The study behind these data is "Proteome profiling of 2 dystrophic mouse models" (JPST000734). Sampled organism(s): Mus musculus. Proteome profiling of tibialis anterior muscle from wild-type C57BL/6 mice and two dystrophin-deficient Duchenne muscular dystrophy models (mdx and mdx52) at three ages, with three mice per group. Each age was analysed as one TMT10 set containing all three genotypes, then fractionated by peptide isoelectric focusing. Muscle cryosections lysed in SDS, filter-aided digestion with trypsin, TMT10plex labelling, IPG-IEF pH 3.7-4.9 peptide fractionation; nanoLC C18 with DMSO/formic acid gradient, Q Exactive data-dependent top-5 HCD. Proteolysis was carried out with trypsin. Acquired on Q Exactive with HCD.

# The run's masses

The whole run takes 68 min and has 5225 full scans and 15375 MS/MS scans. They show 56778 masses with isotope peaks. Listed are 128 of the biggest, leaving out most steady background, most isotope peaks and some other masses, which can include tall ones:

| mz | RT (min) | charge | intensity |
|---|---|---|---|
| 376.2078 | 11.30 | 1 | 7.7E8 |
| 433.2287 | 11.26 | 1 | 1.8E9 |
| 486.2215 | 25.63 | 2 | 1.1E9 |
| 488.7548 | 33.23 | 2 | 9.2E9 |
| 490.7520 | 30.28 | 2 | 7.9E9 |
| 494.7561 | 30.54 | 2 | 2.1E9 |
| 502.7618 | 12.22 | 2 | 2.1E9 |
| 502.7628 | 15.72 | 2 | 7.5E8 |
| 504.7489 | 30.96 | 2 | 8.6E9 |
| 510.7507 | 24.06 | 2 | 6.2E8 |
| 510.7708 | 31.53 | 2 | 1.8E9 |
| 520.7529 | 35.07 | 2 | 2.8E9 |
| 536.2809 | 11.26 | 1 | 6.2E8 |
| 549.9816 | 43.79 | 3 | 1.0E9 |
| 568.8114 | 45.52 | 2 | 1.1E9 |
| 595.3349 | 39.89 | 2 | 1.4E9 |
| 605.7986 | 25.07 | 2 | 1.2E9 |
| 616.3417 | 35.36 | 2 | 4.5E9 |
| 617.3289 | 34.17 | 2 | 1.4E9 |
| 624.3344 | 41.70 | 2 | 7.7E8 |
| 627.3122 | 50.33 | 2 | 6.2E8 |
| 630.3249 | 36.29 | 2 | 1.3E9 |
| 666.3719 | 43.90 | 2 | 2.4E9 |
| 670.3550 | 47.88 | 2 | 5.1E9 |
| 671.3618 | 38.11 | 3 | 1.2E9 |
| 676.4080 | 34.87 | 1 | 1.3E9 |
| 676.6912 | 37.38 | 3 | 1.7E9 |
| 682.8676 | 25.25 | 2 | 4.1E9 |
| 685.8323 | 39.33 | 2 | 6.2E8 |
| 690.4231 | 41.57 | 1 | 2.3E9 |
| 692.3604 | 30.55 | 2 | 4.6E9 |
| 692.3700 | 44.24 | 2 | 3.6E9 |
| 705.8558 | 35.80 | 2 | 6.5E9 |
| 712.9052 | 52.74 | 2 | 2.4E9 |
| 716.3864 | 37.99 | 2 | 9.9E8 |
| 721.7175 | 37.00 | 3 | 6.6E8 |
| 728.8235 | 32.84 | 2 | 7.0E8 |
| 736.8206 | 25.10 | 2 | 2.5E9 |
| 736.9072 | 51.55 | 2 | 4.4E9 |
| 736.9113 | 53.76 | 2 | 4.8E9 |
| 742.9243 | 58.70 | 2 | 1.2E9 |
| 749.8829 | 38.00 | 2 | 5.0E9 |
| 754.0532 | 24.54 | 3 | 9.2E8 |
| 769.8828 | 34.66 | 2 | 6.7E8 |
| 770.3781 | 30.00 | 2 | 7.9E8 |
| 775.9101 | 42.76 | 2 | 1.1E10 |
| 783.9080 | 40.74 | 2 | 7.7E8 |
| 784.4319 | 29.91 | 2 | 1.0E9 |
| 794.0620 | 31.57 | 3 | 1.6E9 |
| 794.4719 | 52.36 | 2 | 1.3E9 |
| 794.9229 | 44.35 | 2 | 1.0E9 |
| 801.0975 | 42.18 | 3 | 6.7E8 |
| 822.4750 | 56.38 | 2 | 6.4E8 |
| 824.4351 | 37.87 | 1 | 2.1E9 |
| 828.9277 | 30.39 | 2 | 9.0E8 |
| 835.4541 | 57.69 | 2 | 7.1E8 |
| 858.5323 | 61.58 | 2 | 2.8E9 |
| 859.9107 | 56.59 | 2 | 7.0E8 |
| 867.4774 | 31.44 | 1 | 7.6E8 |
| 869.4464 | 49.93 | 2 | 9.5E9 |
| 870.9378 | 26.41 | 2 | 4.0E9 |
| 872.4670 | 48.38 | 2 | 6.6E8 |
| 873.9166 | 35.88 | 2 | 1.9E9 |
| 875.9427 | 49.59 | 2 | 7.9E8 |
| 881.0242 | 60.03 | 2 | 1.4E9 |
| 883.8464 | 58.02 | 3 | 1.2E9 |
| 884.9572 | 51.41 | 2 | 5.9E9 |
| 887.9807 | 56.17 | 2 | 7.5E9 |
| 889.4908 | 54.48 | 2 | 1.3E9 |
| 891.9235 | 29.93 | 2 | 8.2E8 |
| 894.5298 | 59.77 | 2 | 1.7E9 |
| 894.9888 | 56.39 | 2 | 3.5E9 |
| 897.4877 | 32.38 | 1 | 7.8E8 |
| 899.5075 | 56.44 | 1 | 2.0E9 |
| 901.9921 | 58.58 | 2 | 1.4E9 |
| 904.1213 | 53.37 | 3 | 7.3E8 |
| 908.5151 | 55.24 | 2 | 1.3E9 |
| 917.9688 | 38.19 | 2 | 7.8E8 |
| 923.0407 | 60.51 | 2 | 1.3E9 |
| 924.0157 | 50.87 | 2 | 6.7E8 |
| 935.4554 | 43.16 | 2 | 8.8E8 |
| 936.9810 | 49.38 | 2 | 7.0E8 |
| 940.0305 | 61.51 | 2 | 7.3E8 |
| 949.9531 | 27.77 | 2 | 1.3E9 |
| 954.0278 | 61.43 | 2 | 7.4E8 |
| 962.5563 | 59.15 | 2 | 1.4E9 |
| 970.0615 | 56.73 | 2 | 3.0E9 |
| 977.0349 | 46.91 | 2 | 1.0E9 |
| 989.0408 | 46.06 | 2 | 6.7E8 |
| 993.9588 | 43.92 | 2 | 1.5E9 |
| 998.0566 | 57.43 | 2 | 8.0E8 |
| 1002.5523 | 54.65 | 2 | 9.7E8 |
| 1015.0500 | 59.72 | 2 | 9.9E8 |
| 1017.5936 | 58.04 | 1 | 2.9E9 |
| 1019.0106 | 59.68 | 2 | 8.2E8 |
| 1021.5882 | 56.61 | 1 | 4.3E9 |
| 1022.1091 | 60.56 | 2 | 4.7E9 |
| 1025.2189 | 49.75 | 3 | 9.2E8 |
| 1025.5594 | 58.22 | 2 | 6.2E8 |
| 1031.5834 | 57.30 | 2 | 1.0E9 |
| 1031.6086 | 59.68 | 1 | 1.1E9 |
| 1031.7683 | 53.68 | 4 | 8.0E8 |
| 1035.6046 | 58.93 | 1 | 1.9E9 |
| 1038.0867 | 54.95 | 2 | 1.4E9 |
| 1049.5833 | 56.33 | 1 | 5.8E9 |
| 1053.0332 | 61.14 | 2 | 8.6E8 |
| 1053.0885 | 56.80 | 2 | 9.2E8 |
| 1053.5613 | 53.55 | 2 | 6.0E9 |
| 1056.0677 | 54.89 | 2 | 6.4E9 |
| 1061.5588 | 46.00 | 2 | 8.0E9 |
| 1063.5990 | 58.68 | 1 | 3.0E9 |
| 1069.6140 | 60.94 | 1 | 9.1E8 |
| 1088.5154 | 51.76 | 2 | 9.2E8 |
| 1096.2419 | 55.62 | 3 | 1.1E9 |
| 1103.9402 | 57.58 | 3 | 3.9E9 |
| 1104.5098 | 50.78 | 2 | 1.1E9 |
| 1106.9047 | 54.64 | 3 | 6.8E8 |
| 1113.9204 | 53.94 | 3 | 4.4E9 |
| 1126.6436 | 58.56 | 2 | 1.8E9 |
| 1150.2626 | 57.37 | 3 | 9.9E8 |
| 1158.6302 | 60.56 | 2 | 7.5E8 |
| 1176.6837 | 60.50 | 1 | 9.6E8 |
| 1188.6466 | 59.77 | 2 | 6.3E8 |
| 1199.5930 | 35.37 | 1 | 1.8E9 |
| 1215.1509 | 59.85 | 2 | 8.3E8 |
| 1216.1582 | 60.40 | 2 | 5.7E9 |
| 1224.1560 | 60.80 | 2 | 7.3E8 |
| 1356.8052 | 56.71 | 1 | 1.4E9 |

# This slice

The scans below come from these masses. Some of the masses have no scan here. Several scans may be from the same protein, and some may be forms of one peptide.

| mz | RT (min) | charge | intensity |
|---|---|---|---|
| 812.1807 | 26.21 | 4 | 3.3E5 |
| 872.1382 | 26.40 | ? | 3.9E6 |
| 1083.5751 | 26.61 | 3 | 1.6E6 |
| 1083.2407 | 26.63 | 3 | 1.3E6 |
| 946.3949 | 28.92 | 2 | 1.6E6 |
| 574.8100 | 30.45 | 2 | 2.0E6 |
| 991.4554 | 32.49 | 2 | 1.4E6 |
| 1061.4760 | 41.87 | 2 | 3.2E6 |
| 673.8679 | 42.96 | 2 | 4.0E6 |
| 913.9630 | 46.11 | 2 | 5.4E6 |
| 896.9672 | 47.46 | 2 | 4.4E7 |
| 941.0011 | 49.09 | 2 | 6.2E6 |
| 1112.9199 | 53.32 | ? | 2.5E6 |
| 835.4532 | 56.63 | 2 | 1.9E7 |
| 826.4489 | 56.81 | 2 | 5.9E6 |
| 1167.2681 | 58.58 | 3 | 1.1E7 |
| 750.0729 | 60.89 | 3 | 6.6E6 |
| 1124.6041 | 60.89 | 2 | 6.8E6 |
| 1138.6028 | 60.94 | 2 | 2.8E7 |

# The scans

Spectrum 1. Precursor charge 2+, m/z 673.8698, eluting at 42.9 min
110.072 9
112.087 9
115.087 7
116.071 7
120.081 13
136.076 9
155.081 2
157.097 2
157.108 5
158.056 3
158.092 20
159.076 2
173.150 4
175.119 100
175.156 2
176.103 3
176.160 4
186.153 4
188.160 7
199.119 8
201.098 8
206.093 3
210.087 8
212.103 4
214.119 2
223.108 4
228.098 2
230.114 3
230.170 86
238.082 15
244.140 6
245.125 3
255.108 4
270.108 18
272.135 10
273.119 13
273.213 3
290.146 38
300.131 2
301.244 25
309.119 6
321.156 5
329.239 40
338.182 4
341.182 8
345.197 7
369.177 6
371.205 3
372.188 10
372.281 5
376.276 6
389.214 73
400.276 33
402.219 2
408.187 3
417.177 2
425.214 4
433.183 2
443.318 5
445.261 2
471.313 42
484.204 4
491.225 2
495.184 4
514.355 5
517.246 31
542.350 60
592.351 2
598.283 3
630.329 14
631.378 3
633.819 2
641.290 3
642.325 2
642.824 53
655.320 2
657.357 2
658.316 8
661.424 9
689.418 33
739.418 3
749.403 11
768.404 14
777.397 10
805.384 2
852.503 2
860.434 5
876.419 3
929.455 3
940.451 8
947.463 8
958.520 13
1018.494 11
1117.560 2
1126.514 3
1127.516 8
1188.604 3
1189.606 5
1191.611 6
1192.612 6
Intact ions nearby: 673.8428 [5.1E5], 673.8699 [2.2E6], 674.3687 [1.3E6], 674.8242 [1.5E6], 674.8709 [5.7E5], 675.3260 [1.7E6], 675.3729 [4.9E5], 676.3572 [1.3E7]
Likeliest peptide: [TMT6plex]-VAAAFPGDVDR (confident)
From: Glycogen phosphorylase, muscle form (Pygm, Q9WUB3)
Ions assigned: 175.12 -> y1+ | 290.15 -> y2+ | 389.21 -> y3+ | 658.32 -> y6+ | 805.38 -> y7+ | 876.42 -> y8+ | 947.46 -> y9+ | 1018.49 -> y10+ | 329.24 -> b1+ | 400.28 -> b2+ | 471.31 -> b3+ | 542.35 -> b4+ | 689.42 -> b5+ | 958.52 -> b8+ | 157.11 -> y1-H2O+ | 158.09 -> y1-NH3+ | 272.14 -> y2-H2O+ | 273.12 -> y2-NH3+ | 371.21 -> y3-H2O+ | 372.19 -> y3-NH3+ | 641.29 -> y6-NH3+ | 929.46 -> y9-H2O+ | 301.24 -> a1+ | 372.28 -> a2+ | 443.32 -> a3+ | 514.36 -> a4+ | 661.42 -> a5+ | 155.08 -> int(PG) | 214.12 -> int(AAA) | 270.11 -> int(PGD) | 369.18 -> int(PGDV) | 417.18 -> int(FPGD) | 484.20 -> int(PGDVD) | 112.09 -> Imm-R-NH3 | 120.08 -> Imm-F | 230.17 -> tag ion

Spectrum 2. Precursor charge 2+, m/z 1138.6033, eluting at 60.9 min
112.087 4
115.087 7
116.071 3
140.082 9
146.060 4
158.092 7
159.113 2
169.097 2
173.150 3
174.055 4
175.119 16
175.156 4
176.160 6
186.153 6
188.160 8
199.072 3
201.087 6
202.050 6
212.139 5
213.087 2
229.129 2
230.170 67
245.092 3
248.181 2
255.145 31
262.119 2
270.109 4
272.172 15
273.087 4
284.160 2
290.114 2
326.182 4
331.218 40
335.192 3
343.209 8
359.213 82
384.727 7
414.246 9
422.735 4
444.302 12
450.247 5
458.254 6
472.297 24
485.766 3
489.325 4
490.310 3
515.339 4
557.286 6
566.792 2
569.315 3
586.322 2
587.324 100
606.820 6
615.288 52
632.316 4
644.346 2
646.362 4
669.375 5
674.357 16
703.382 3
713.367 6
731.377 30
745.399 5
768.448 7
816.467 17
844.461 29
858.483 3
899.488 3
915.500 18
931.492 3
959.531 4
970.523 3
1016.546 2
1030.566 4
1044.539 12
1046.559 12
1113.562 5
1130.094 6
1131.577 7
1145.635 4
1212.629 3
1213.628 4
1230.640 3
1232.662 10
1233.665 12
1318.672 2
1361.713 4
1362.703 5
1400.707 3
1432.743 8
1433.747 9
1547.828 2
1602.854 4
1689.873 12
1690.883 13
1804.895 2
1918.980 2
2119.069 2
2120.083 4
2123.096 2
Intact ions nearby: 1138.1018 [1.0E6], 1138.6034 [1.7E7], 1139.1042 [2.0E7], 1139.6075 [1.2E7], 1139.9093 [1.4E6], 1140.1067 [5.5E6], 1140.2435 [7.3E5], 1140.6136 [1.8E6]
Likeliest peptide: [TMT6plex]-ELDSGLAESVSTLIW[Dioxidation]AAPR (fairly confident)
From: IST1 homolog (Ist1, Q9CX00)
Ions assigned: 175.12 -> y1+ | 272.17 -> y2+ | 343.21 -> y3+ | 414.25 -> y4+ | 632.32 -> y5+ | 745.40 -> y6+ | 858.48 -> y7+ | 959.53 -> y8+ | 1046.56 -> y9+ | 1145.64 -> y10+ | 1232.66 -> y11+ | 1361.71 -> y12+ | 1432.74 -> y13+ | 1602.85 -> y15+ | 1689.87 -> y16+ | 1804.90 -> y17+ | 359.21 -> b1+ | 472.30 -> b2+ | 587.32 -> b3+ | 674.36 -> b4+ | 731.38 -> b5+ | 844.46 -> b6+ | 915.50 -> b7+ | 1044.54 -> b8+ | 1131.58 -> b9+ | 1230.64 -> b10+ | 158.09 -> y1-NH3+ | 255.15 -> y2-NH3+ | 326.18 -> y3-NH3+ | 615.29 -> y5-NH3+ | 569.32 -> b3-H2O+ | 713.37 -> b5-H2O+ | 1113.56 -> b9-H2O+ | 1212.63 -> b10-H2O+ | 1400.71 -> b12-H2O+ | 331.22 -> a1+ | 444.30 -> a2+ | 646.36 -> a4+ | 703.38 -> a5+ | 816.47 -> a6+ | 1016.55 -> a8+ | 1130.09 -> precursor-NH3++ | 169.10 -> int(AP) | 201.09 -> int(AE) | 262.12 -> int(W[Dioxidation]A-CO) | 290.11 -> int(W[Dioxidation]A) | 112.09 -> Imm-R-NH3 | 230.17 -> tag ion | 1213.63 -> b10-H2O+ iso1 | 1233.67 -> y11+ iso1 | 1433.75 -> y13+ iso1 | 1690.88 -> y16+ iso1

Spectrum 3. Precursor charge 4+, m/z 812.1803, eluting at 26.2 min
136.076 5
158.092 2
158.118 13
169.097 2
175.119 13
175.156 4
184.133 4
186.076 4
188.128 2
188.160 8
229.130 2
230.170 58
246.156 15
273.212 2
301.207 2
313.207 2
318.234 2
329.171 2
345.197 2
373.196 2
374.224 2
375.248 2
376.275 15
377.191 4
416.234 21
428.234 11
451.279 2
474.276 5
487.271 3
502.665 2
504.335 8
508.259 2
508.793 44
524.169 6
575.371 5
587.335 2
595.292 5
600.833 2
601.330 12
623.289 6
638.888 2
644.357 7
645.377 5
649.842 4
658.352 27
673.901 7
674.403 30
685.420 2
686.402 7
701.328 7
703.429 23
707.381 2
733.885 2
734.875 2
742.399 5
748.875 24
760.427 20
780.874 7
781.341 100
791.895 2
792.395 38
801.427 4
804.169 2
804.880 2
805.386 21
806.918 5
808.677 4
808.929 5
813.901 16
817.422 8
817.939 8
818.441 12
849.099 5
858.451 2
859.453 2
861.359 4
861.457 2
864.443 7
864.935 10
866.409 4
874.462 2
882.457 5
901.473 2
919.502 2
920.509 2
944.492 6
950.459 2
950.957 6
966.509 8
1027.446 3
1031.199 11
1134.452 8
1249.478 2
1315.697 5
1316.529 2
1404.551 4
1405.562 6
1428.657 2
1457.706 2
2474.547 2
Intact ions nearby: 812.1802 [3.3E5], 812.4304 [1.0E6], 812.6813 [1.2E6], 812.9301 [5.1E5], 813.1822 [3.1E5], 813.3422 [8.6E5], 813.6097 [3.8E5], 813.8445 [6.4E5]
Likeliest peptide: [TMT6plex]-ADAGK[TMT6plex]DANNPAENGDAK[TMT6plex]TDQAQK[TMT6plex] (fairly confident)
From: Non-histone chromosomal protein HMG-17 (Hmgn2, P09602)
Ions assigned: 376.28 -> y1+ | 504.34 -> y2+ | 575.37 -> y3+ | 703.43 -> y4+ | 919.50 -> y6+ | 638.89 -> y7++ | 674.40 -> y8++ | 760.43 -> y10++ | 901.47 -> y19+++ | 301.21 -> b1+ | 416.23 -> b2+ | 487.27 -> b3+ | 451.28 -> b5++ | 508.79 -> b6++ | 601.33 -> b8++ | 1315.70 -> b9+ | 658.35 -> b9++ | 742.40 -> b11++ | 806.92 -> b12++ | 685.42 -> y4-H2O+ | 686.40 -> y4-NH3+ | 801.43 -> y5-NH3+ | 808.93 -> y11-NH3++ | 649.84 -> b9-NH3++ | 733.89 -> b11-NH3++ | 273.21 -> a1+ | 645.38 -> int(DAK[TMT6plex]T) | 230.17 -> tag ion

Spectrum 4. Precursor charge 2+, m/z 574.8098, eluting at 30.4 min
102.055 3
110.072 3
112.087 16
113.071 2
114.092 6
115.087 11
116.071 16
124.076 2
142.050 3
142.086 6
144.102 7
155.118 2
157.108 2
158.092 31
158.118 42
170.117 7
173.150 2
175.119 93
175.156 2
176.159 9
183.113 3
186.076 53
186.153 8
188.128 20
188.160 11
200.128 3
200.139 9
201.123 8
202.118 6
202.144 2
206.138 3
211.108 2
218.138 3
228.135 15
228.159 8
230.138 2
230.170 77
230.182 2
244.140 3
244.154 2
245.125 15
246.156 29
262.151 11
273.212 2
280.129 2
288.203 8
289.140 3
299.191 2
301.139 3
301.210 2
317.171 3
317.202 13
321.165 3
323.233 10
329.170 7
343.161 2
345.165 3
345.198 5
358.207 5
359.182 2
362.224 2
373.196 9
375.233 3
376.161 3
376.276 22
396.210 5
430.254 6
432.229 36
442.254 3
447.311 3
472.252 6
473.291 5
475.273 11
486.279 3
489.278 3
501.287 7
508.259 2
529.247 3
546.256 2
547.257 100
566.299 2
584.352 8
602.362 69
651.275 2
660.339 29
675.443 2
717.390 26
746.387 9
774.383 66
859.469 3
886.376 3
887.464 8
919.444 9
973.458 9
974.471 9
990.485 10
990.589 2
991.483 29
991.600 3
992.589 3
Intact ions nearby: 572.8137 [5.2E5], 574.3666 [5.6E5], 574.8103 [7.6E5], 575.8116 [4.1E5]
Likeliest peptide: [TMT6plex]-SDDLNISR (confident)
From: Kelch repeat and BTB domain-containing protein 12 (Kbtbd12, Q9D618)
Ions assigned: 175.12 -> y1+ | 262.15 -> y2+ | 375.23 -> y3+ | 489.28 -> y4+ | 602.36 -> y5+ | 717.39 -> y6+ | 317.20 -> b1+ | 432.23 -> b2+ | 547.26 -> b3+ | 660.34 -> b4+ | 774.38 -> b5+ | 887.46 -> b6+ | 157.11 -> y1-H2O+ | 158.09 -> y1-NH3+ | 244.14 -> y2-H2O+ | 245.13 -> y2-NH3+ | 358.21 -> y3-NH3+ | 472.25 -> y4-NH3+ | 584.35 -> y5-H2O+ | 529.25 -> b3-H2O+ | 746.39 -> a5+ | 859.47 -> a6+ | 566.30 -> precursor-NH3++ | 183.11 -> int(IS-H2O) | 200.14 -> int(LN-CO) | 201.12 -> int(IS) | 228.14 -> int(LN) | 343.16 -> int(DLN) | 112.09 -> Imm-R-NH3 | 230.17 -> tag ion

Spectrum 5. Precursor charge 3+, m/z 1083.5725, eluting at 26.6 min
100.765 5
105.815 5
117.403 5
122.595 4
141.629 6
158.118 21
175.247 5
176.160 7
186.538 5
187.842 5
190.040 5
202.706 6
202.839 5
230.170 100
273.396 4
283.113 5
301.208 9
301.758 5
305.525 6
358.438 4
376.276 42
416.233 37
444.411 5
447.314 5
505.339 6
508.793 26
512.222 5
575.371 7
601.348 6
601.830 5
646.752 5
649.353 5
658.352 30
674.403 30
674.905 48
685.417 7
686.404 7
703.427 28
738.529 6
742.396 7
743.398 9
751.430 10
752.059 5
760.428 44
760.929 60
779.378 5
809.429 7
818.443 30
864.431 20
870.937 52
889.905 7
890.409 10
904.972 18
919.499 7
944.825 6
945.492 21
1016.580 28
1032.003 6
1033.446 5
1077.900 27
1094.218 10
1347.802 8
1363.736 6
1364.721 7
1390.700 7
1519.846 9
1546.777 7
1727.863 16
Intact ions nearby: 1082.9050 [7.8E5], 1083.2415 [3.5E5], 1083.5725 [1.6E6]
Likeliest peptide: [TMT6plex]-ADAGK[TMT6plex]DANNPAEN[Deamidated]GDAK[TMT6plex]TDQAQK[TMT6plex] at M+2 (fairly confident)
From: Non-histone chromosomal protein HMG-17 (Hmgn2, P09602)
Ions assigned: 376.28 -> y1+ | 575.37 -> y3+ | 703.43 -> y4+ | 919.50 -> y6+ | 1347.80 -> y8+ | 674.40 -> y8++ | 1519.85 -> y10+ | 760.43 -> y10++ | 301.21 -> b1+ | 416.23 -> b2+ | 1016.58 -> b6+ | 508.79 -> b6++ | 658.35 -> b9++ | 742.40 -> b11++ | 1727.86 -> b13+ | 864.43 -> b13++ | 685.42 -> y4-H2O+ | 686.40 -> y4-NH3+ | 751.43 -> y10-H2O++ | 809.43 -> y11-NH3++ | 649.35 -> b9-H2O++ | 601.35 -> int(DAGK[TMT6plex]) | 230.17 -> tag ion | 674.91 -> y8++ iso1 | 760.93 -> y10++ iso1

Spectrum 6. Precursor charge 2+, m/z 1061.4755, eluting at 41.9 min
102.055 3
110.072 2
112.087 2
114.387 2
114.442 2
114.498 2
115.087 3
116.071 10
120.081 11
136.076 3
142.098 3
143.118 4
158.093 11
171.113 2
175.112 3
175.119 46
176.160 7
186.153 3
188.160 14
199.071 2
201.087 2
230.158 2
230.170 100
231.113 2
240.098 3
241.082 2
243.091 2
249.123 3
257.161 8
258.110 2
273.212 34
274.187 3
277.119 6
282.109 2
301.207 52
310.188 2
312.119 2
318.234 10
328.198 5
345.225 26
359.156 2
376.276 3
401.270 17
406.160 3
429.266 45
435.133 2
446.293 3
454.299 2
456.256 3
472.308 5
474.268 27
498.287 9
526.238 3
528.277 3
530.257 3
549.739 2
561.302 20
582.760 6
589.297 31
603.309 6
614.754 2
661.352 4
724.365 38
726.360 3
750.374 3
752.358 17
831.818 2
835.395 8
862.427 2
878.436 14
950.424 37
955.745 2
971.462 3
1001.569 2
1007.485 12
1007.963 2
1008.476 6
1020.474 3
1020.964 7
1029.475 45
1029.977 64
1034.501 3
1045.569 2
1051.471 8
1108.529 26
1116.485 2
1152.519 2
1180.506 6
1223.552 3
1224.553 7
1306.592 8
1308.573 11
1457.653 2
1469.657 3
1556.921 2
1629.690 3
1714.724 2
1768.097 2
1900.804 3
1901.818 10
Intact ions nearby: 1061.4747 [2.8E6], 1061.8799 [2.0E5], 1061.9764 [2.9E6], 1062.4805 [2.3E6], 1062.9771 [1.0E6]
Likeliest peptide: [TMT6plex]-AQC[Carbamidomethyl]YM[Oxidation]DTEQFEEAVR (confident)
From: DnaJ homolog subfamily C member 7 (Dnajc7, Q9QYI3)
Ions assigned: 175.12 -> y1+ | 274.19 -> y2+ | 345.23 -> y3+ | 474.27 -> y4+ | 603.31 -> y5+ | 750.37 -> y6+ | 878.44 -> y7+ | 1007.49 -> y8+ | 1108.53 -> y9+ | 1223.55 -> y10+ | 301.21 -> b1+ | 429.27 -> b2+ | 589.30 -> b3+ | 752.36 -> b4+ | 158.09 -> y1-NH3+ | 257.16 -> y2-NH3+ | 328.20 -> y3-NH3+ | 456.26 -> y4-H2O+ | 1306.59 -> y11-CH4SO+ | 1469.66 -> y12-CH4SO+ | 1629.69 -> y13-CH4SO+ | 835.40 -> b5-CH4SO+ | 950.42 -> b6-CH4SO+ | 1051.47 -> b7-CH4SO+ | 1308.57 -> b9-CH4SO+ | 273.21 -> a1+ | 401.27 -> a2+ | 561.30 -> a3+ | 724.37 -> a4+ | 1029.48 -> precursor-CH4SO++ | 143.12 -> int(AV-CO) | 171.11 -> int(AV) | 201.09 -> int(EA) | 240.10 -> int(EQ-H2O) | 249.12 -> int(FE-CO) | 258.11 -> int(EQ) | 277.12 -> int(FE) | 359.16 -> int(TEQ) | 406.16 -> int(FEE) | 102.06 -> Imm-E | 112.09 -> Imm-R-NH3 | 120.08 -> Imm-F | 136.08 -> Imm-Y | 230.17 -> tag ion | 1029.98 -> precursor-CH4SO++ iso1

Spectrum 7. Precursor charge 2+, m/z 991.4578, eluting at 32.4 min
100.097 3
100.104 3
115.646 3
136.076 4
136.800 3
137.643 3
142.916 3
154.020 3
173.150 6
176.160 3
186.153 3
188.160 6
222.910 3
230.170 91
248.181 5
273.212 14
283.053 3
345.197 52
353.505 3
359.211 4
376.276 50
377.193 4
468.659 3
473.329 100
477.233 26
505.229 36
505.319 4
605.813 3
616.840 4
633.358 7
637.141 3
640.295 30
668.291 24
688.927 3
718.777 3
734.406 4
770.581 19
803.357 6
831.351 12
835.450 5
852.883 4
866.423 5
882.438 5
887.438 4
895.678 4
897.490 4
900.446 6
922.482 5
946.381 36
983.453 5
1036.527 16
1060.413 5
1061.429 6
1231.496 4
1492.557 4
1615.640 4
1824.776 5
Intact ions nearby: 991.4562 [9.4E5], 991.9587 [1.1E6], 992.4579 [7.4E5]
Likeliest peptide: [TMT6plex]-DC[Carbamidomethyl]YYDNSTTC[Carbamidomethyl]PK[TMT6plex] (confident)
From: Differentially expressed in FDCP 8 (Def8, Q99J78)
Ions assigned: 376.28 -> y1+ | 473.33 -> y2+ | 633.36 -> y3+ | 734.41 -> y4+ | 835.45 -> y5+ | 922.48 -> y6+ | 1036.53 -> y7+ | 345.20 -> b1+ | 505.23 -> b2+ | 668.29 -> b3+ | 831.35 -> b4+ | 946.38 -> b5+ | 1492.56 -> b10-NH3+ | 477.23 -> a2+ | 640.30 -> a3+ | 803.36 -> a4+ | 136.08 -> Imm-Y | 230.17 -> tag ion

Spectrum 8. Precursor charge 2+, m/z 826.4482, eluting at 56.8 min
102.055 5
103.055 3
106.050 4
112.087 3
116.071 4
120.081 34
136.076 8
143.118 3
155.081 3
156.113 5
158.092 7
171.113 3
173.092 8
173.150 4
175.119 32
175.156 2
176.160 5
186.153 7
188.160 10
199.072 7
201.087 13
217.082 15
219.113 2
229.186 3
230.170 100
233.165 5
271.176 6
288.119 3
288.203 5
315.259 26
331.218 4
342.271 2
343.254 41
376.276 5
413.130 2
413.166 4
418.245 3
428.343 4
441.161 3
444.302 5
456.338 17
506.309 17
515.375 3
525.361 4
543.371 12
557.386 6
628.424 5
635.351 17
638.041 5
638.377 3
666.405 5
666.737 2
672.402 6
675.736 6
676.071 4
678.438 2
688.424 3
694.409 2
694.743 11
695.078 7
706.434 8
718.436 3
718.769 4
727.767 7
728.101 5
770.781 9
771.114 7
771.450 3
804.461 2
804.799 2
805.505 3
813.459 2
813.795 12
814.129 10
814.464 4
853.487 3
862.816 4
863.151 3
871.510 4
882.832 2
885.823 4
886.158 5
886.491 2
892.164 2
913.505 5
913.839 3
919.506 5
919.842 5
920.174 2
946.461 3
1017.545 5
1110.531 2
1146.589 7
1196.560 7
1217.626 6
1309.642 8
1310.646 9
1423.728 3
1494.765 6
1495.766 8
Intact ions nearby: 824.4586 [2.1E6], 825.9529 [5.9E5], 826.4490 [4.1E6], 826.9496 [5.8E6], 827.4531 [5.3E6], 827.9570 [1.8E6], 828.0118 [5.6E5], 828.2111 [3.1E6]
Likeliest peptide: [TMT6plex]-LLSYVD[Dehydrated]DEAFIR (tentative) / [TMT6plex]-LLSYVDD[Dehydrated]EAFIR (tentative)
From: Glycogen phosphorylase, muscle form (Pygm, Q9WUB3)
Ions assigned, taking the likeliest candidate: 175.12 -> y1+ | 288.20 -> y2+ | 506.31 -> y4+ | 635.35 -> y5+ | 946.46 -> y8+ | 1196.56 -> y10+ | 1309.64 -> y11+ | 343.25 -> b1+ | 456.34 -> b2+ | 543.37 -> b3+ | 706.43 -> b4+ | 805.51 -> b5+ | 1017.55 -> b7+ | 1146.59 -> b8+ | 1217.63 -> b9+ | 158.09 -> y1-NH3+ | 271.18 -> y2-NH3+ | 418.25 -> y3-NH3+ | 525.36 -> b3-H2O+ | 688.42 -> b4-H2O+ | 315.26 -> a1+ | 428.34 -> a2+ | 515.38 -> a3+ | 678.44 -> a4+ | 413.13 -> int(D[Dehydrated]DEA) | 441.16 -> int(VD[Dehydrated]DE) | 102.06 -> Imm-E | 112.09 -> Imm-R-NH3 | 120.08 -> Imm-F | 136.08 -> Imm-Y | 230.17 -> tag ion | 1310.65 -> y11+ iso1

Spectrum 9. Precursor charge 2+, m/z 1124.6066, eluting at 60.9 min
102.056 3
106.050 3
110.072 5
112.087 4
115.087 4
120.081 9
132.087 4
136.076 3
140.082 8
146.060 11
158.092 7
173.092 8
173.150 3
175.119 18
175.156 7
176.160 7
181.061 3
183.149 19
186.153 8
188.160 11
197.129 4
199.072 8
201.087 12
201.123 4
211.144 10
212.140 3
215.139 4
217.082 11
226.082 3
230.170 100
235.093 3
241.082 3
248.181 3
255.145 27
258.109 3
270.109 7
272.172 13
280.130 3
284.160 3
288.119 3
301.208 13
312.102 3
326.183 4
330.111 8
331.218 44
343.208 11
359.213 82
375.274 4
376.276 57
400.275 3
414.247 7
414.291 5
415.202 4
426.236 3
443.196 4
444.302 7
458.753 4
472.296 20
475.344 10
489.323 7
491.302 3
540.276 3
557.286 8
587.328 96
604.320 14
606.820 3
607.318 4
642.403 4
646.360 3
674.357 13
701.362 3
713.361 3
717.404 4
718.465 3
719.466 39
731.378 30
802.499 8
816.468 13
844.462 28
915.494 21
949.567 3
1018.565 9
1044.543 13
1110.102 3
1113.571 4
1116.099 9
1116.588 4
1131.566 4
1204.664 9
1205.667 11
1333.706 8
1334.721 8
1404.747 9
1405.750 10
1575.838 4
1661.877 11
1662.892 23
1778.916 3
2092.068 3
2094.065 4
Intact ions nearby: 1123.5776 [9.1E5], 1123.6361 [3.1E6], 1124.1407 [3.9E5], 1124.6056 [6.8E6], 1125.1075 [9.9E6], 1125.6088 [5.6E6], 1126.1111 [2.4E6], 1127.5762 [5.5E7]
Compared with scan 2, this peptide measures about 27.99 Da lighter. Recurring here: that scan's b6+, b7+, b8+, b9+, y1+, y2+, y3+ and y4+. Shifted by that mass: scan 2's y5+ to 604.32, y6+ to 717.40, y9+ to 1018.57, y11+ to 1204.66, y12+ to 1333.71.
Likeliest peptide: [TMT6plex]-ELDSGLAESVSTLIW[Trp->Kynurenin]AAPR (fairly confident)
From: IST1 homolog (Ist1, Q9CX00)
Ions assigned: 175.12 -> y1+ | 272.17 -> y2+ | 343.21 -> y3+ | 414.25 -> y4+ | 604.32 -> y5+ | 717.40 -> y6+ | 1018.57 -> y9+ | 1204.66 -> y11+ | 1333.71 -> y12+ | 1404.75 -> y13+ | 1661.88 -> y16+ | 359.21 -> b1+ | 472.30 -> b2+ | 587.33 -> b3+ | 674.36 -> b4+ | 731.38 -> b5+ | 844.46 -> b6+ | 915.49 -> b7+ | 1044.54 -> b8+ | 1131.57 -> b9+ | 158.09 -> y1-NH3+ | 255.15 -> y2-NH3+ | 326.18 -> y3-NH3+ | 713.36 -> b5-H2O+ | 1113.57 -> b9-H2O+ | 331.22 -> a1+ | 444.30 -> a2+ | 646.36 -> a4+ | 816.47 -> a6+ | 1116.10 -> precursor-NH3++ | 173.09 -> int(AE-CO) | 197.13 -> int(TL-H2O) | 199.07 -> int(ES-H2O) | 201.09 -> int(AE) | 215.14 -> int(TL) | 217.08 -> int(ES) | 270.11 -> int(AES-H2O) | 288.12 -> int(AES) | 102.06 -> Imm-E | 112.09 -> Imm-R-NH3 | 230.17 -> tag ion | 1205.67 -> y11+ iso1 | 1334.72 -> y12+ iso1 | 1405.75 -> y13+ iso1

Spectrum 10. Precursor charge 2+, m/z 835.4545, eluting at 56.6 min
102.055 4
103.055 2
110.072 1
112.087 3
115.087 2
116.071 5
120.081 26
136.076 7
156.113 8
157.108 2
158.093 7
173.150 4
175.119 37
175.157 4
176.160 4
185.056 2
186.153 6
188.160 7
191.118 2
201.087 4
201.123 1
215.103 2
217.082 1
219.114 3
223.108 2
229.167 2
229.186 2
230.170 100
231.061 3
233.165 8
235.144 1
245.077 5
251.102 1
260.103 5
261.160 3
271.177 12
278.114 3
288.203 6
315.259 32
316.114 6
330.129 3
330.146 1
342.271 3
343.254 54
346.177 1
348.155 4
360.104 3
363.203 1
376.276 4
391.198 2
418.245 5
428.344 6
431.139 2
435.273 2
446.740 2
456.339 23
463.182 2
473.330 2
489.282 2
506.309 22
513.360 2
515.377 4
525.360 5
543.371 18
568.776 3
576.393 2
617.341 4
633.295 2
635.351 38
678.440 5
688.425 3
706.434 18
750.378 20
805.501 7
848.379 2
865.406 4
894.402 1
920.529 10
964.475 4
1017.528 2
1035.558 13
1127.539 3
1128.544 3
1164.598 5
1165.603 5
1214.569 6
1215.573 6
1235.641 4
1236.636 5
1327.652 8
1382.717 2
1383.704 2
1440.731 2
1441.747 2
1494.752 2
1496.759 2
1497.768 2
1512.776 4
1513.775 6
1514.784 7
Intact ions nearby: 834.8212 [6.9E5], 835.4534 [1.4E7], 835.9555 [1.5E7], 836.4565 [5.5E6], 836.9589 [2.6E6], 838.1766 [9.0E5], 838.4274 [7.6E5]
Likeliest peptide: [TMT6plex]-LLSYVDDEAFIR (confident)
From: Glycogen phosphorylase, muscle form (Pygm, Q9WUB3)
Ions assigned: 175.12 -> y1+ | 288.20 -> y2+ | 435.27 -> y3+ | 506.31 -> y4+ | 635.35 -> y5+ | 750.38 -> y6+ | 865.41 -> y7+ | 964.48 -> y8+ | 1127.54 -> y9+ | 1214.57 -> y10+ | 1327.65 -> y11+ | 343.25 -> b1+ | 456.34 -> b2+ | 543.37 -> b3+ | 706.43 -> b4+ | 805.50 -> b5+ | 920.53 -> b6+ | 1035.56 -> b7+ | 1164.60 -> b8+ | 1235.64 -> b9+ | 1382.72 -> b10+ | 157.11 -> y1-H2O+ | 158.09 -> y1-NH3+ | 271.18 -> y2-NH3+ | 418.25 -> y3-NH3+ | 489.28 -> y4-NH3+ | 617.34 -> y5-H2O+ | 848.38 -> y7-NH3+ | 525.36 -> b3-H2O+ | 688.43 -> b4-H2O+ | 315.26 -> a1+ | 428.34 -> a2+ | 515.38 -> a3+ | 678.44 -> a4+ | 191.12 -> int(AF-CO) | 201.09 -> int(EA) | 201.12 -> int(LS) | 215.10 -> int(VD) | 217.08 -> int(DE-CO) | 219.11 -> int(AF) | 223.11 -> int(SY-CO) | 231.06 -> int(DD) | 233.17 -> int(FI-CO) | 245.08 -> int(DE) | 251.10 -> int(SY) | 261.16 -> int(FI) | 316.11 -> int(DEA) | 330.13 -> int(VDD) | 330.15 -> int(EAF-H2O) | 348.16 -> int(EAF) | 360.10 -> int(DDE) | 431.14 -> int(DDEA) | 463.18 -> int(DEAF) | 102.06 -> Imm-E | 112.09 -> Imm-R-NH3 | 120.08 -> Imm-F | 136.08 -> Imm-Y | 230.17 -> tag ion | 1128.54 -> y9+ iso1 | 1165.60 -> b8+ iso1 | 1215.57 -> y10+ iso1 | 1236.64 -> b9+ iso1

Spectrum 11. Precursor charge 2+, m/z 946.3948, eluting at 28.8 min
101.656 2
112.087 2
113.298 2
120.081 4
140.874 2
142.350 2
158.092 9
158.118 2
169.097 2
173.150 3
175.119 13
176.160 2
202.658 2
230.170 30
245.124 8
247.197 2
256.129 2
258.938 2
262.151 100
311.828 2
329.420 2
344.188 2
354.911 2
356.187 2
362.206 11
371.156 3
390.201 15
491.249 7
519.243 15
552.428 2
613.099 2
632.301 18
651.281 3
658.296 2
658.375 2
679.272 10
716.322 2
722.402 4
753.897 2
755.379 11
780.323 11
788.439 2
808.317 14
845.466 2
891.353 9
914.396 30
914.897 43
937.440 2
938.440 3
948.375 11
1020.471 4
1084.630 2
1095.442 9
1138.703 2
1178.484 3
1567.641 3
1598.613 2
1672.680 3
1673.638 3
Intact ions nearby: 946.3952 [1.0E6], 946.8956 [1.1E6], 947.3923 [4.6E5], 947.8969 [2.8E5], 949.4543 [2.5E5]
Likeliest peptide: [TMT6plex]-C[Carbamidomethyl]EC[Carbamidomethyl]EM[Oxidation]GFTPASDSR (confident)
From: Fibrillin-2 (Fbn2, Q61555)
Ions assigned: 175.12 -> y1+ | 262.15 -> y2+ | 632.30 -> y6+ | 937.44 -> y9+ | 390.20 -> b1+ | 519.24 -> b2+ | 679.27 -> b3+ | 808.32 -> b4+ | 158.09 -> y1-NH3+ | 245.12 -> y2-NH3+ | 716.32 -> y7-NH3+ | 1020.47 -> y10-CH4SO+ | 891.35 -> b5-CH4SO+ | 948.38 -> b6-CH4SO+ | 1095.44 -> b7-CH4SO+ | 362.21 -> a1+ | 491.25 -> a2+ | 651.28 -> a3+ | 780.32 -> a4+ | 914.40 -> precursor-CH4SO++ | 169.10 -> int(PA) | 256.13 -> int(PAS) | 371.16 -> int(PASD) | 112.09 -> Imm-R-NH3 | 120.08 -> Imm-F | 230.17 -> tag ion | 914.90 -> precursor-CH4SO++ iso1

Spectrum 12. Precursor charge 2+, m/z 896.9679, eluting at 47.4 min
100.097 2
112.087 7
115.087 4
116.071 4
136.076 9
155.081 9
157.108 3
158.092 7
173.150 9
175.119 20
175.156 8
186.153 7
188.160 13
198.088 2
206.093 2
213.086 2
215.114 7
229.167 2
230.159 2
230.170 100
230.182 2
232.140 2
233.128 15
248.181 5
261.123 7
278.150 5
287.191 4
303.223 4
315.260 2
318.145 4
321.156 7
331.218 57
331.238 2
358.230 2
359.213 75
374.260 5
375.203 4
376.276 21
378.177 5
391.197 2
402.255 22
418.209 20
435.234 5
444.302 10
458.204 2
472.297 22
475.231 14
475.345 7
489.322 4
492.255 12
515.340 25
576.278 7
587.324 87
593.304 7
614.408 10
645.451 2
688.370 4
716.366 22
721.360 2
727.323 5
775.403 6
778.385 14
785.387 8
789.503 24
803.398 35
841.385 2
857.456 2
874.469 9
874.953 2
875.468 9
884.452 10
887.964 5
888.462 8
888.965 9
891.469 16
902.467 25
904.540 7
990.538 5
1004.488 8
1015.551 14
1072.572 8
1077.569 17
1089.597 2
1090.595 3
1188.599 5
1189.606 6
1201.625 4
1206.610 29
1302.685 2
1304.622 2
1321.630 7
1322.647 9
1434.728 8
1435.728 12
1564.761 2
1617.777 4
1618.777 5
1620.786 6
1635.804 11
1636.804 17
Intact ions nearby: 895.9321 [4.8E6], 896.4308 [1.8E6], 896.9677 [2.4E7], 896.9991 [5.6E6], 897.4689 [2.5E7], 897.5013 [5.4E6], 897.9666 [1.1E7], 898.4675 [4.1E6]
Likeliest peptide: [TMT6plex]-ELDESVLGQTGPYR (confident)
From: Mitochondrial import inner membrane translocase subunit TIM44 (Timm44, O35857)
Ions assigned: 175.12 -> y1+ | 435.23 -> y3+ | 492.26 -> y4+ | 593.30 -> y5+ | 721.36 -> y6+ | 778.39 -> y7+ | 891.47 -> y8+ | 990.54 -> y9+ | 1077.57 -> y10+ | 1206.61 -> y11+ | 1321.63 -> y12+ | 1434.73 -> y13+ | 359.21 -> b1+ | 472.30 -> b2+ | 587.32 -> b3+ | 716.37 -> b4+ | 803.40 -> b5+ | 902.47 -> b6+ | 1015.55 -> b7+ | 1072.57 -> b8+ | 157.11 -> y1-H2O+ | 158.09 -> y1-NH3+ | 321.16 -> y2-NH3+ | 418.21 -> y3-NH3+ | 475.23 -> y4-NH3+ | 576.28 -> y5-NH3+ | 1188.60 -> y11-H2O+ | 1304.62 -> y12-NH3+ | 785.39 -> b5-H2O+ | 884.45 -> b6-H2O+ | 331.22 -> a1+ | 444.30 -> a2+ | 688.37 -> a4+ | 775.40 -> a5+ | 874.47 -> a6+ | 887.96 -> precursor-H2O++ | 888.46 -> precursor-NH3++ | 155.08 -> int(GP) | 233.13 -> int(PY-CO) | 261.12 -> int(PY) | 318.15 -> int(GPY) | 112.09 -> Imm-R-NH3 | 136.08 -> Imm-Y | 230.17 -> tag ion | 875.47 -> a6+ iso1 | 888.97 -> precursor-NH3++ iso1 | 1189.61 -> y11-H2O+ iso1 | 1435.73 -> y13+ iso1

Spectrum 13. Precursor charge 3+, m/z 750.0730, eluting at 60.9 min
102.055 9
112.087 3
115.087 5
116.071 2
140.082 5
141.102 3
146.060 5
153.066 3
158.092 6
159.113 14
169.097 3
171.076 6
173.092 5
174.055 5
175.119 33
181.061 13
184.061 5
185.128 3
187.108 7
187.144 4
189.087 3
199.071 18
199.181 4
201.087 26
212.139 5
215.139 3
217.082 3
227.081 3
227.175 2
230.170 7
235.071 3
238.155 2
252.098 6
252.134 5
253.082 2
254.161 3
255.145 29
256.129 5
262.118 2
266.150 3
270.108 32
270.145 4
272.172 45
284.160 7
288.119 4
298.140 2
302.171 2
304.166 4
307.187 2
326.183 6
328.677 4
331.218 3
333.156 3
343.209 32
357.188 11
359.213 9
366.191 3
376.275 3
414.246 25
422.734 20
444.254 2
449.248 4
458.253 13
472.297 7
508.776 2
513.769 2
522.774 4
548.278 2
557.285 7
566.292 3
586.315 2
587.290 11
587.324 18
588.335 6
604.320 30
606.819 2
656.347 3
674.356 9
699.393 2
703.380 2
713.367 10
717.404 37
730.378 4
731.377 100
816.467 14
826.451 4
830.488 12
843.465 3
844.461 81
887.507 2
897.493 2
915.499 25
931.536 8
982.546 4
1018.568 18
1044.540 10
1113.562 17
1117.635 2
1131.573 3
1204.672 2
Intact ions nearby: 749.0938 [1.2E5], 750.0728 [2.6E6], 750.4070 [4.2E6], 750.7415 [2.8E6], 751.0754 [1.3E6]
Same neutral mass as scan 9, at another charge and at about the same time. Recurring here: that scan's y1+, y2+, y3+, y4+, y5+, y6+, y9+ and y11+.
Likeliest peptide: [TMT6plex]-ELDSGLAESVSTLIW[Trp->Kynurenin]AAPR (fairly confident)
From: IST1 homolog (Ist1, Q9CX00)
Ions assigned: 175.12 -> y1+ | 272.17 -> y2+ | 343.21 -> y3+ | 414.25 -> y4+ | 604.32 -> y5+ | 717.40 -> y6+ | 830.49 -> y7+ | 931.54 -> y8+ | 1018.57 -> y9+ | 1117.64 -> y10+ | 1204.67 -> y11+ | 359.21 -> b1+ | 472.30 -> b2+ | 587.32 -> b3+ | 674.36 -> b4+ | 731.38 -> b5+ | 844.46 -> b6+ | 915.50 -> b7+ | 1044.54 -> b8+ | 1131.57 -> b9+ | 158.09 -> y1-NH3+ | 254.16 -> y2-H2O+ | 255.15 -> y2-NH3+ | 326.18 -> y3-NH3+ | 587.29 -> y5-NH3+ | 656.35 -> b4-H2O+ | 713.37 -> b5-H2O+ | 826.45 -> b6-H2O+ | 897.49 -> b7-H2O+ | 1113.56 -> b9-H2O+ | 331.22 -> a1+ | 703.38 -> a5+ | 816.47 -> a6+ | 887.51 -> a7+ | 141.10 -> int(AP-CO) | 159.11 -> int(SV-CO) | 169.10 -> int(AP) | 171.08 -> int(ST-H2O) | 173.09 -> int(AE-CO) | 185.13 -> int(LA) | 187.11 -> int(SV) | 187.14 -> int(TL-CO) | 189.09 -> int(ST) | 199.07 -> int(ES-H2O) | 199.18 -> int(LI-CO) | 201.09 -> int(AE) | 215.14 -> int(TL) | 217.08 -> int(ES) | 227.18 -> int(LI) | 262.12 -> int(W[Trp->Kynurenin]A) | 270.11 -> int(AES-H2O) | 284.16 -> int(STL-H2O) | 288.12 -> int(AES) | 302.17 -> int(STL) | 304.17 -> int(IW[Trp->Kynurenin]) | 333.16 -> int(W[Trp->Kynurenin]AA) | 102.06 -> Imm-E | 112.09 -> Imm-R-NH3 | 230.17 -> tag ion

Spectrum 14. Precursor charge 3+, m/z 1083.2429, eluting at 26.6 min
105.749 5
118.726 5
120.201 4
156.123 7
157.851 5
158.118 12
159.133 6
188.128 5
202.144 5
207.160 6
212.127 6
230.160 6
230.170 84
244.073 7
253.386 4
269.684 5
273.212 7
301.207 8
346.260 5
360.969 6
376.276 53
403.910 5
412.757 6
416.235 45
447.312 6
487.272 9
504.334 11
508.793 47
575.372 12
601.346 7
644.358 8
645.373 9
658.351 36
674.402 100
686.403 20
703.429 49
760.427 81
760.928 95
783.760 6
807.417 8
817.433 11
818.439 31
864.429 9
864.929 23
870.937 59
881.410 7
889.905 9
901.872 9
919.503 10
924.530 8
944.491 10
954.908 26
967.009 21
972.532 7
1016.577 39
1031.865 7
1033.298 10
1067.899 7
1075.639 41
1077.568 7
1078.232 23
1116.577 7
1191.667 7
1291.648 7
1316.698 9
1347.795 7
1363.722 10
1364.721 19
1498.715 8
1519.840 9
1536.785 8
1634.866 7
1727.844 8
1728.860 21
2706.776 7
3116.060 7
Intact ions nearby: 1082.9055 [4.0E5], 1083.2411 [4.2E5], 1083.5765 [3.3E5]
Likeliest peptide: [TMT6plex]-ADAGK[TMT6plex]DANNPAEN[Deamidated]GDAK[TMT6plex]TDQAQK[TMT6plex] at M+1 (fairly confident)
From: Non-histone chromosomal protein HMG-17 (Hmgn2, P09602)
Ions assigned: 376.28 -> y1+ | 504.33 -> y2+ | 575.37 -> y3+ | 703.43 -> y4+ | 919.50 -> y6+ | 1347.80 -> y8+ | 674.40 -> y8++ | 1519.84 -> y10+ | 760.43 -> y10++ | 1634.87 -> y11+ | 944.49 -> y21+++ | 301.21 -> b1+ | 416.24 -> b2+ | 487.27 -> b3+ | 1016.58 -> b6+ | 508.79 -> b6++ | 658.35 -> b9++ | 1727.84 -> b13+ | 864.43 -> b13++ | 686.40 -> y4-NH3+ | 273.21 -> a1+ | 601.35 -> int(DAGK[TMT6plex]) | 645.37 -> int(DAK[TMT6plex]T) | 230.17 -> tag ion | 760.93 -> y10++ iso1 | 864.93 -> b13++ iso1 | 1728.86 -> b13+ iso1

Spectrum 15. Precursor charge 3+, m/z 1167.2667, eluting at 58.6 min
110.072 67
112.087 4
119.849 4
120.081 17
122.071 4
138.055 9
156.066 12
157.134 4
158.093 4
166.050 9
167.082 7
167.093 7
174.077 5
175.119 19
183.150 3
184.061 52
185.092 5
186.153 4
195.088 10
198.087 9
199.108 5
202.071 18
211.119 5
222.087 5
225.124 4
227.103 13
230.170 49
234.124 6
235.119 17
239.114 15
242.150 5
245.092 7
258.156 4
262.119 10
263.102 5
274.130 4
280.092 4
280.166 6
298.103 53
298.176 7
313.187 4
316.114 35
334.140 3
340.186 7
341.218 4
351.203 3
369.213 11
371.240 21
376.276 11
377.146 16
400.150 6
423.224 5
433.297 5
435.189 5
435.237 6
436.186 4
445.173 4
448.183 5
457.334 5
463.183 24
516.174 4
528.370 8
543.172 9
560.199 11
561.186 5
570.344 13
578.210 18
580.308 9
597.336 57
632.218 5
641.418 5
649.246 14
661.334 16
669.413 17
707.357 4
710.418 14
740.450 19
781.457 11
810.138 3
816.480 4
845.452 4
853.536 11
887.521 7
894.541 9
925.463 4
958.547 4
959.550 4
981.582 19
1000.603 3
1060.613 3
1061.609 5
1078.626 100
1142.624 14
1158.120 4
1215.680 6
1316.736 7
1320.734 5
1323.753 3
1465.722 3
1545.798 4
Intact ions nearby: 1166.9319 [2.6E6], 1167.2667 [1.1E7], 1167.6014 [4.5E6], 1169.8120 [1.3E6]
Likeliest peptide: [TMT6plex]-TNFDAFPDK[Succinyl]VAIQLNDTHPSLAIPELM[Oxidation]R at M+1 (tentative)
From: Glycogen phosphorylase, muscle form (Pygm, Q9WUB3), if the peptide is right
Ions assigned: 175.12 -> y1+ | 435.24 -> y3+ | 661.33 -> y5+ | 845.45 -> y7+ | 958.55 -> y8+ | 1142.62 -> y10+ | 707.36 -> b4+ | 925.46 -> b6+ | 158.09 -> y1-NH3+ | 258.16 -> y2-CH4SO+ | 371.24 -> y3-CH4SO+ | 274.13 -> y4-NH3++ | 597.34 -> y5-CH4SO+ | 710.42 -> y6-CH4SO+ | 781.46 -> y7-CH4SO+ | 894.54 -> y8-CH4SO+ | 1078.63 -> y10-CH4SO+ | 1215.68 -> y11-CH4SO+ | 1316.74 -> y12-CH4SO+ | 1545.80 -> y14-CH4SO+ | 110.07 -> Imm-H | 112.09 -> Imm-R-NH3 | 120.08 -> Imm-F | 230.17 -> tag ion | 959.55 -> y8+ iso1

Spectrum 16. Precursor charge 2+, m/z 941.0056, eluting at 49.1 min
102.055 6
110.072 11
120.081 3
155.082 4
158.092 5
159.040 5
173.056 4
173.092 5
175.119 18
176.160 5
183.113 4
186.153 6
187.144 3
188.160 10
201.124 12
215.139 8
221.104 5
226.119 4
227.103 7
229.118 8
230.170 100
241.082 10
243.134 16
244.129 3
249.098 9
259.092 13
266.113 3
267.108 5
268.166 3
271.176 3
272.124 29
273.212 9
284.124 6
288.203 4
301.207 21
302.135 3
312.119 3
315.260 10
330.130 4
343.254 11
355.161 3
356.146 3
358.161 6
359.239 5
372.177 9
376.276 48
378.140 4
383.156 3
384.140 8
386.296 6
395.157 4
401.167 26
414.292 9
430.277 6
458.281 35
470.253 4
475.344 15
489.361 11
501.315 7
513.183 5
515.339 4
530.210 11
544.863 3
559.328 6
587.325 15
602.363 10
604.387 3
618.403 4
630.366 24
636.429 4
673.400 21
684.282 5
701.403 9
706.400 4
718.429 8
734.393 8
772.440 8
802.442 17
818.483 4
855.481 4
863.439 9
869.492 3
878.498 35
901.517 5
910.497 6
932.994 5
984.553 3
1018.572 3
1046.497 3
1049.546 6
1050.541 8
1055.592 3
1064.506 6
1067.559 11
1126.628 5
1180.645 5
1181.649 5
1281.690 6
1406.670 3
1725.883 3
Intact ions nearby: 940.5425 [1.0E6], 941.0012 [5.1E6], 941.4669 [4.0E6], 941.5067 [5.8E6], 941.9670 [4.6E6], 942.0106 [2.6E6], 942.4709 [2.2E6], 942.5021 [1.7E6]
Likeliest peptide: [TMT6plex]-IDEFESNVNEVK[TMT6plex] (confident)
From: Voltage-dependent L-type calcium channel subunit alpha-1S (Cacna1s, Q02789)
Ions assigned: 376.28 -> y1+ | 475.34 -> y2+ | 604.39 -> y3+ | 718.43 -> y4+ | 1018.57 -> y7+ | 343.25 -> b1+ | 458.28 -> b2+ | 587.33 -> b3+ | 734.39 -> b4+ | 863.44 -> b5+ | 1064.51 -> b7+ | 1406.67 -> b10+ | 701.40 -> y4-NH3+ | 1046.50 -> b7-H2O+ | 315.26 -> a1+ | 559.33 -> a3+ | 706.40 -> a4+ | 102.06 -> Imm-E | 120.08 -> Imm-F | 230.17 -> tag ion

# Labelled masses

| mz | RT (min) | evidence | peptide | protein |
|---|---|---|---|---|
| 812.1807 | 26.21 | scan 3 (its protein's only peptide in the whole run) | [TMT6plex]-ADAGK[TMT6plex]DANNPAENGDAK[TMT6plex]TDQAQK[TMT6plex] | Hmgn2 (rests on one peptide) |
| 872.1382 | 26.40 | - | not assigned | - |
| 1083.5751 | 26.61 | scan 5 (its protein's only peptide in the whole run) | [TMT6plex]-ADAGK[TMT6plex]DANNPAEN[Deamidated]GDAK[TMT6plex]TDQAQK[TMT6plex] at M+2 | Hmgn2 (rests on one peptide) |
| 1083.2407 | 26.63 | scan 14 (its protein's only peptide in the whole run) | [TMT6plex]-ADAGK[TMT6plex]DANNPAEN[Deamidated]GDAK[TMT6plex]TDQAQK[TMT6plex] at M+1 | Hmgn2 (rests on one peptide) |
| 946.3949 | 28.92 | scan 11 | [TMT6plex]-C[Carbamidomethyl]EC[Carbamidomethyl]EM[Oxidation]GFTPASDSR | Fbn2 |
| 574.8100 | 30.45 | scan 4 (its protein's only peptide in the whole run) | [TMT6plex]-SDDLNISR | Kbtbd12 (rests on one peptide) |
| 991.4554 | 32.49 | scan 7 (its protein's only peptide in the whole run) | [TMT6plex]-DC[Carbamidomethyl]YYDNSTTC[Carbamidomethyl]PK[TMT6plex] | Def8 (rests on one peptide) |
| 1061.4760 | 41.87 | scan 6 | [TMT6plex]-AQC[Carbamidomethyl]YM[Oxidation]DTEQFEEAVR | Dnajc7 |
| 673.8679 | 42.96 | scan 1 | [TMT6plex]-VAAAFPGDVDR | Pygm |
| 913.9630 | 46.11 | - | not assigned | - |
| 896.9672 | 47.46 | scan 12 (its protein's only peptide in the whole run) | [TMT6plex]-ELDESVLGQTGPYR | Timm44 (rests on one peptide) |
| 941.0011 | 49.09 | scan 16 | [TMT6plex]-IDEFESNVNEVK[TMT6plex] | Cacna1s |
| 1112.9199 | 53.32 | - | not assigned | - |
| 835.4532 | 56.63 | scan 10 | [TMT6plex]-LLSYVDDEAFIR | Pygm |
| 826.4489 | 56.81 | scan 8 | [TMT6plex]-LLSYVD[Dehydrated]DEAFIR (site uncertain) | Pygm |
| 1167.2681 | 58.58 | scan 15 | [TMT6plex]-TNFDAFPDK[Succinyl]VAIQLNDTHPSLAIPELM[Oxidation]R at M+1 (only a guess) | Pygm, if the peptide is right |
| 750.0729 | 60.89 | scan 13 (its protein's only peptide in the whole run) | [TMT6plex]-ELDSGLAESVSTLIW[Trp->Kynurenin]AAPR | Ist1 (rests on one peptide) |
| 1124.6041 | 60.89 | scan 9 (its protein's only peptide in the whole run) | [TMT6plex]-ELDSGLAESVSTLIW[Trp->Kynurenin]AAPR | Ist1 (rests on one peptide) |
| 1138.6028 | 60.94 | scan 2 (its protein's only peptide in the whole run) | [TMT6plex]-ELDSGLAESVSTLIW[Dioxidation]AAPR | Ist1 (rests on one peptide) |

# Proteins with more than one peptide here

- Scans 1, 8 and 10: 2 peptides of Glycogen phosphorylase, muscle form (Pygm, Q9WUB3). These scans cover residues 415-425 and 522-533 of its 842 residues. Scan 15 may belong here too.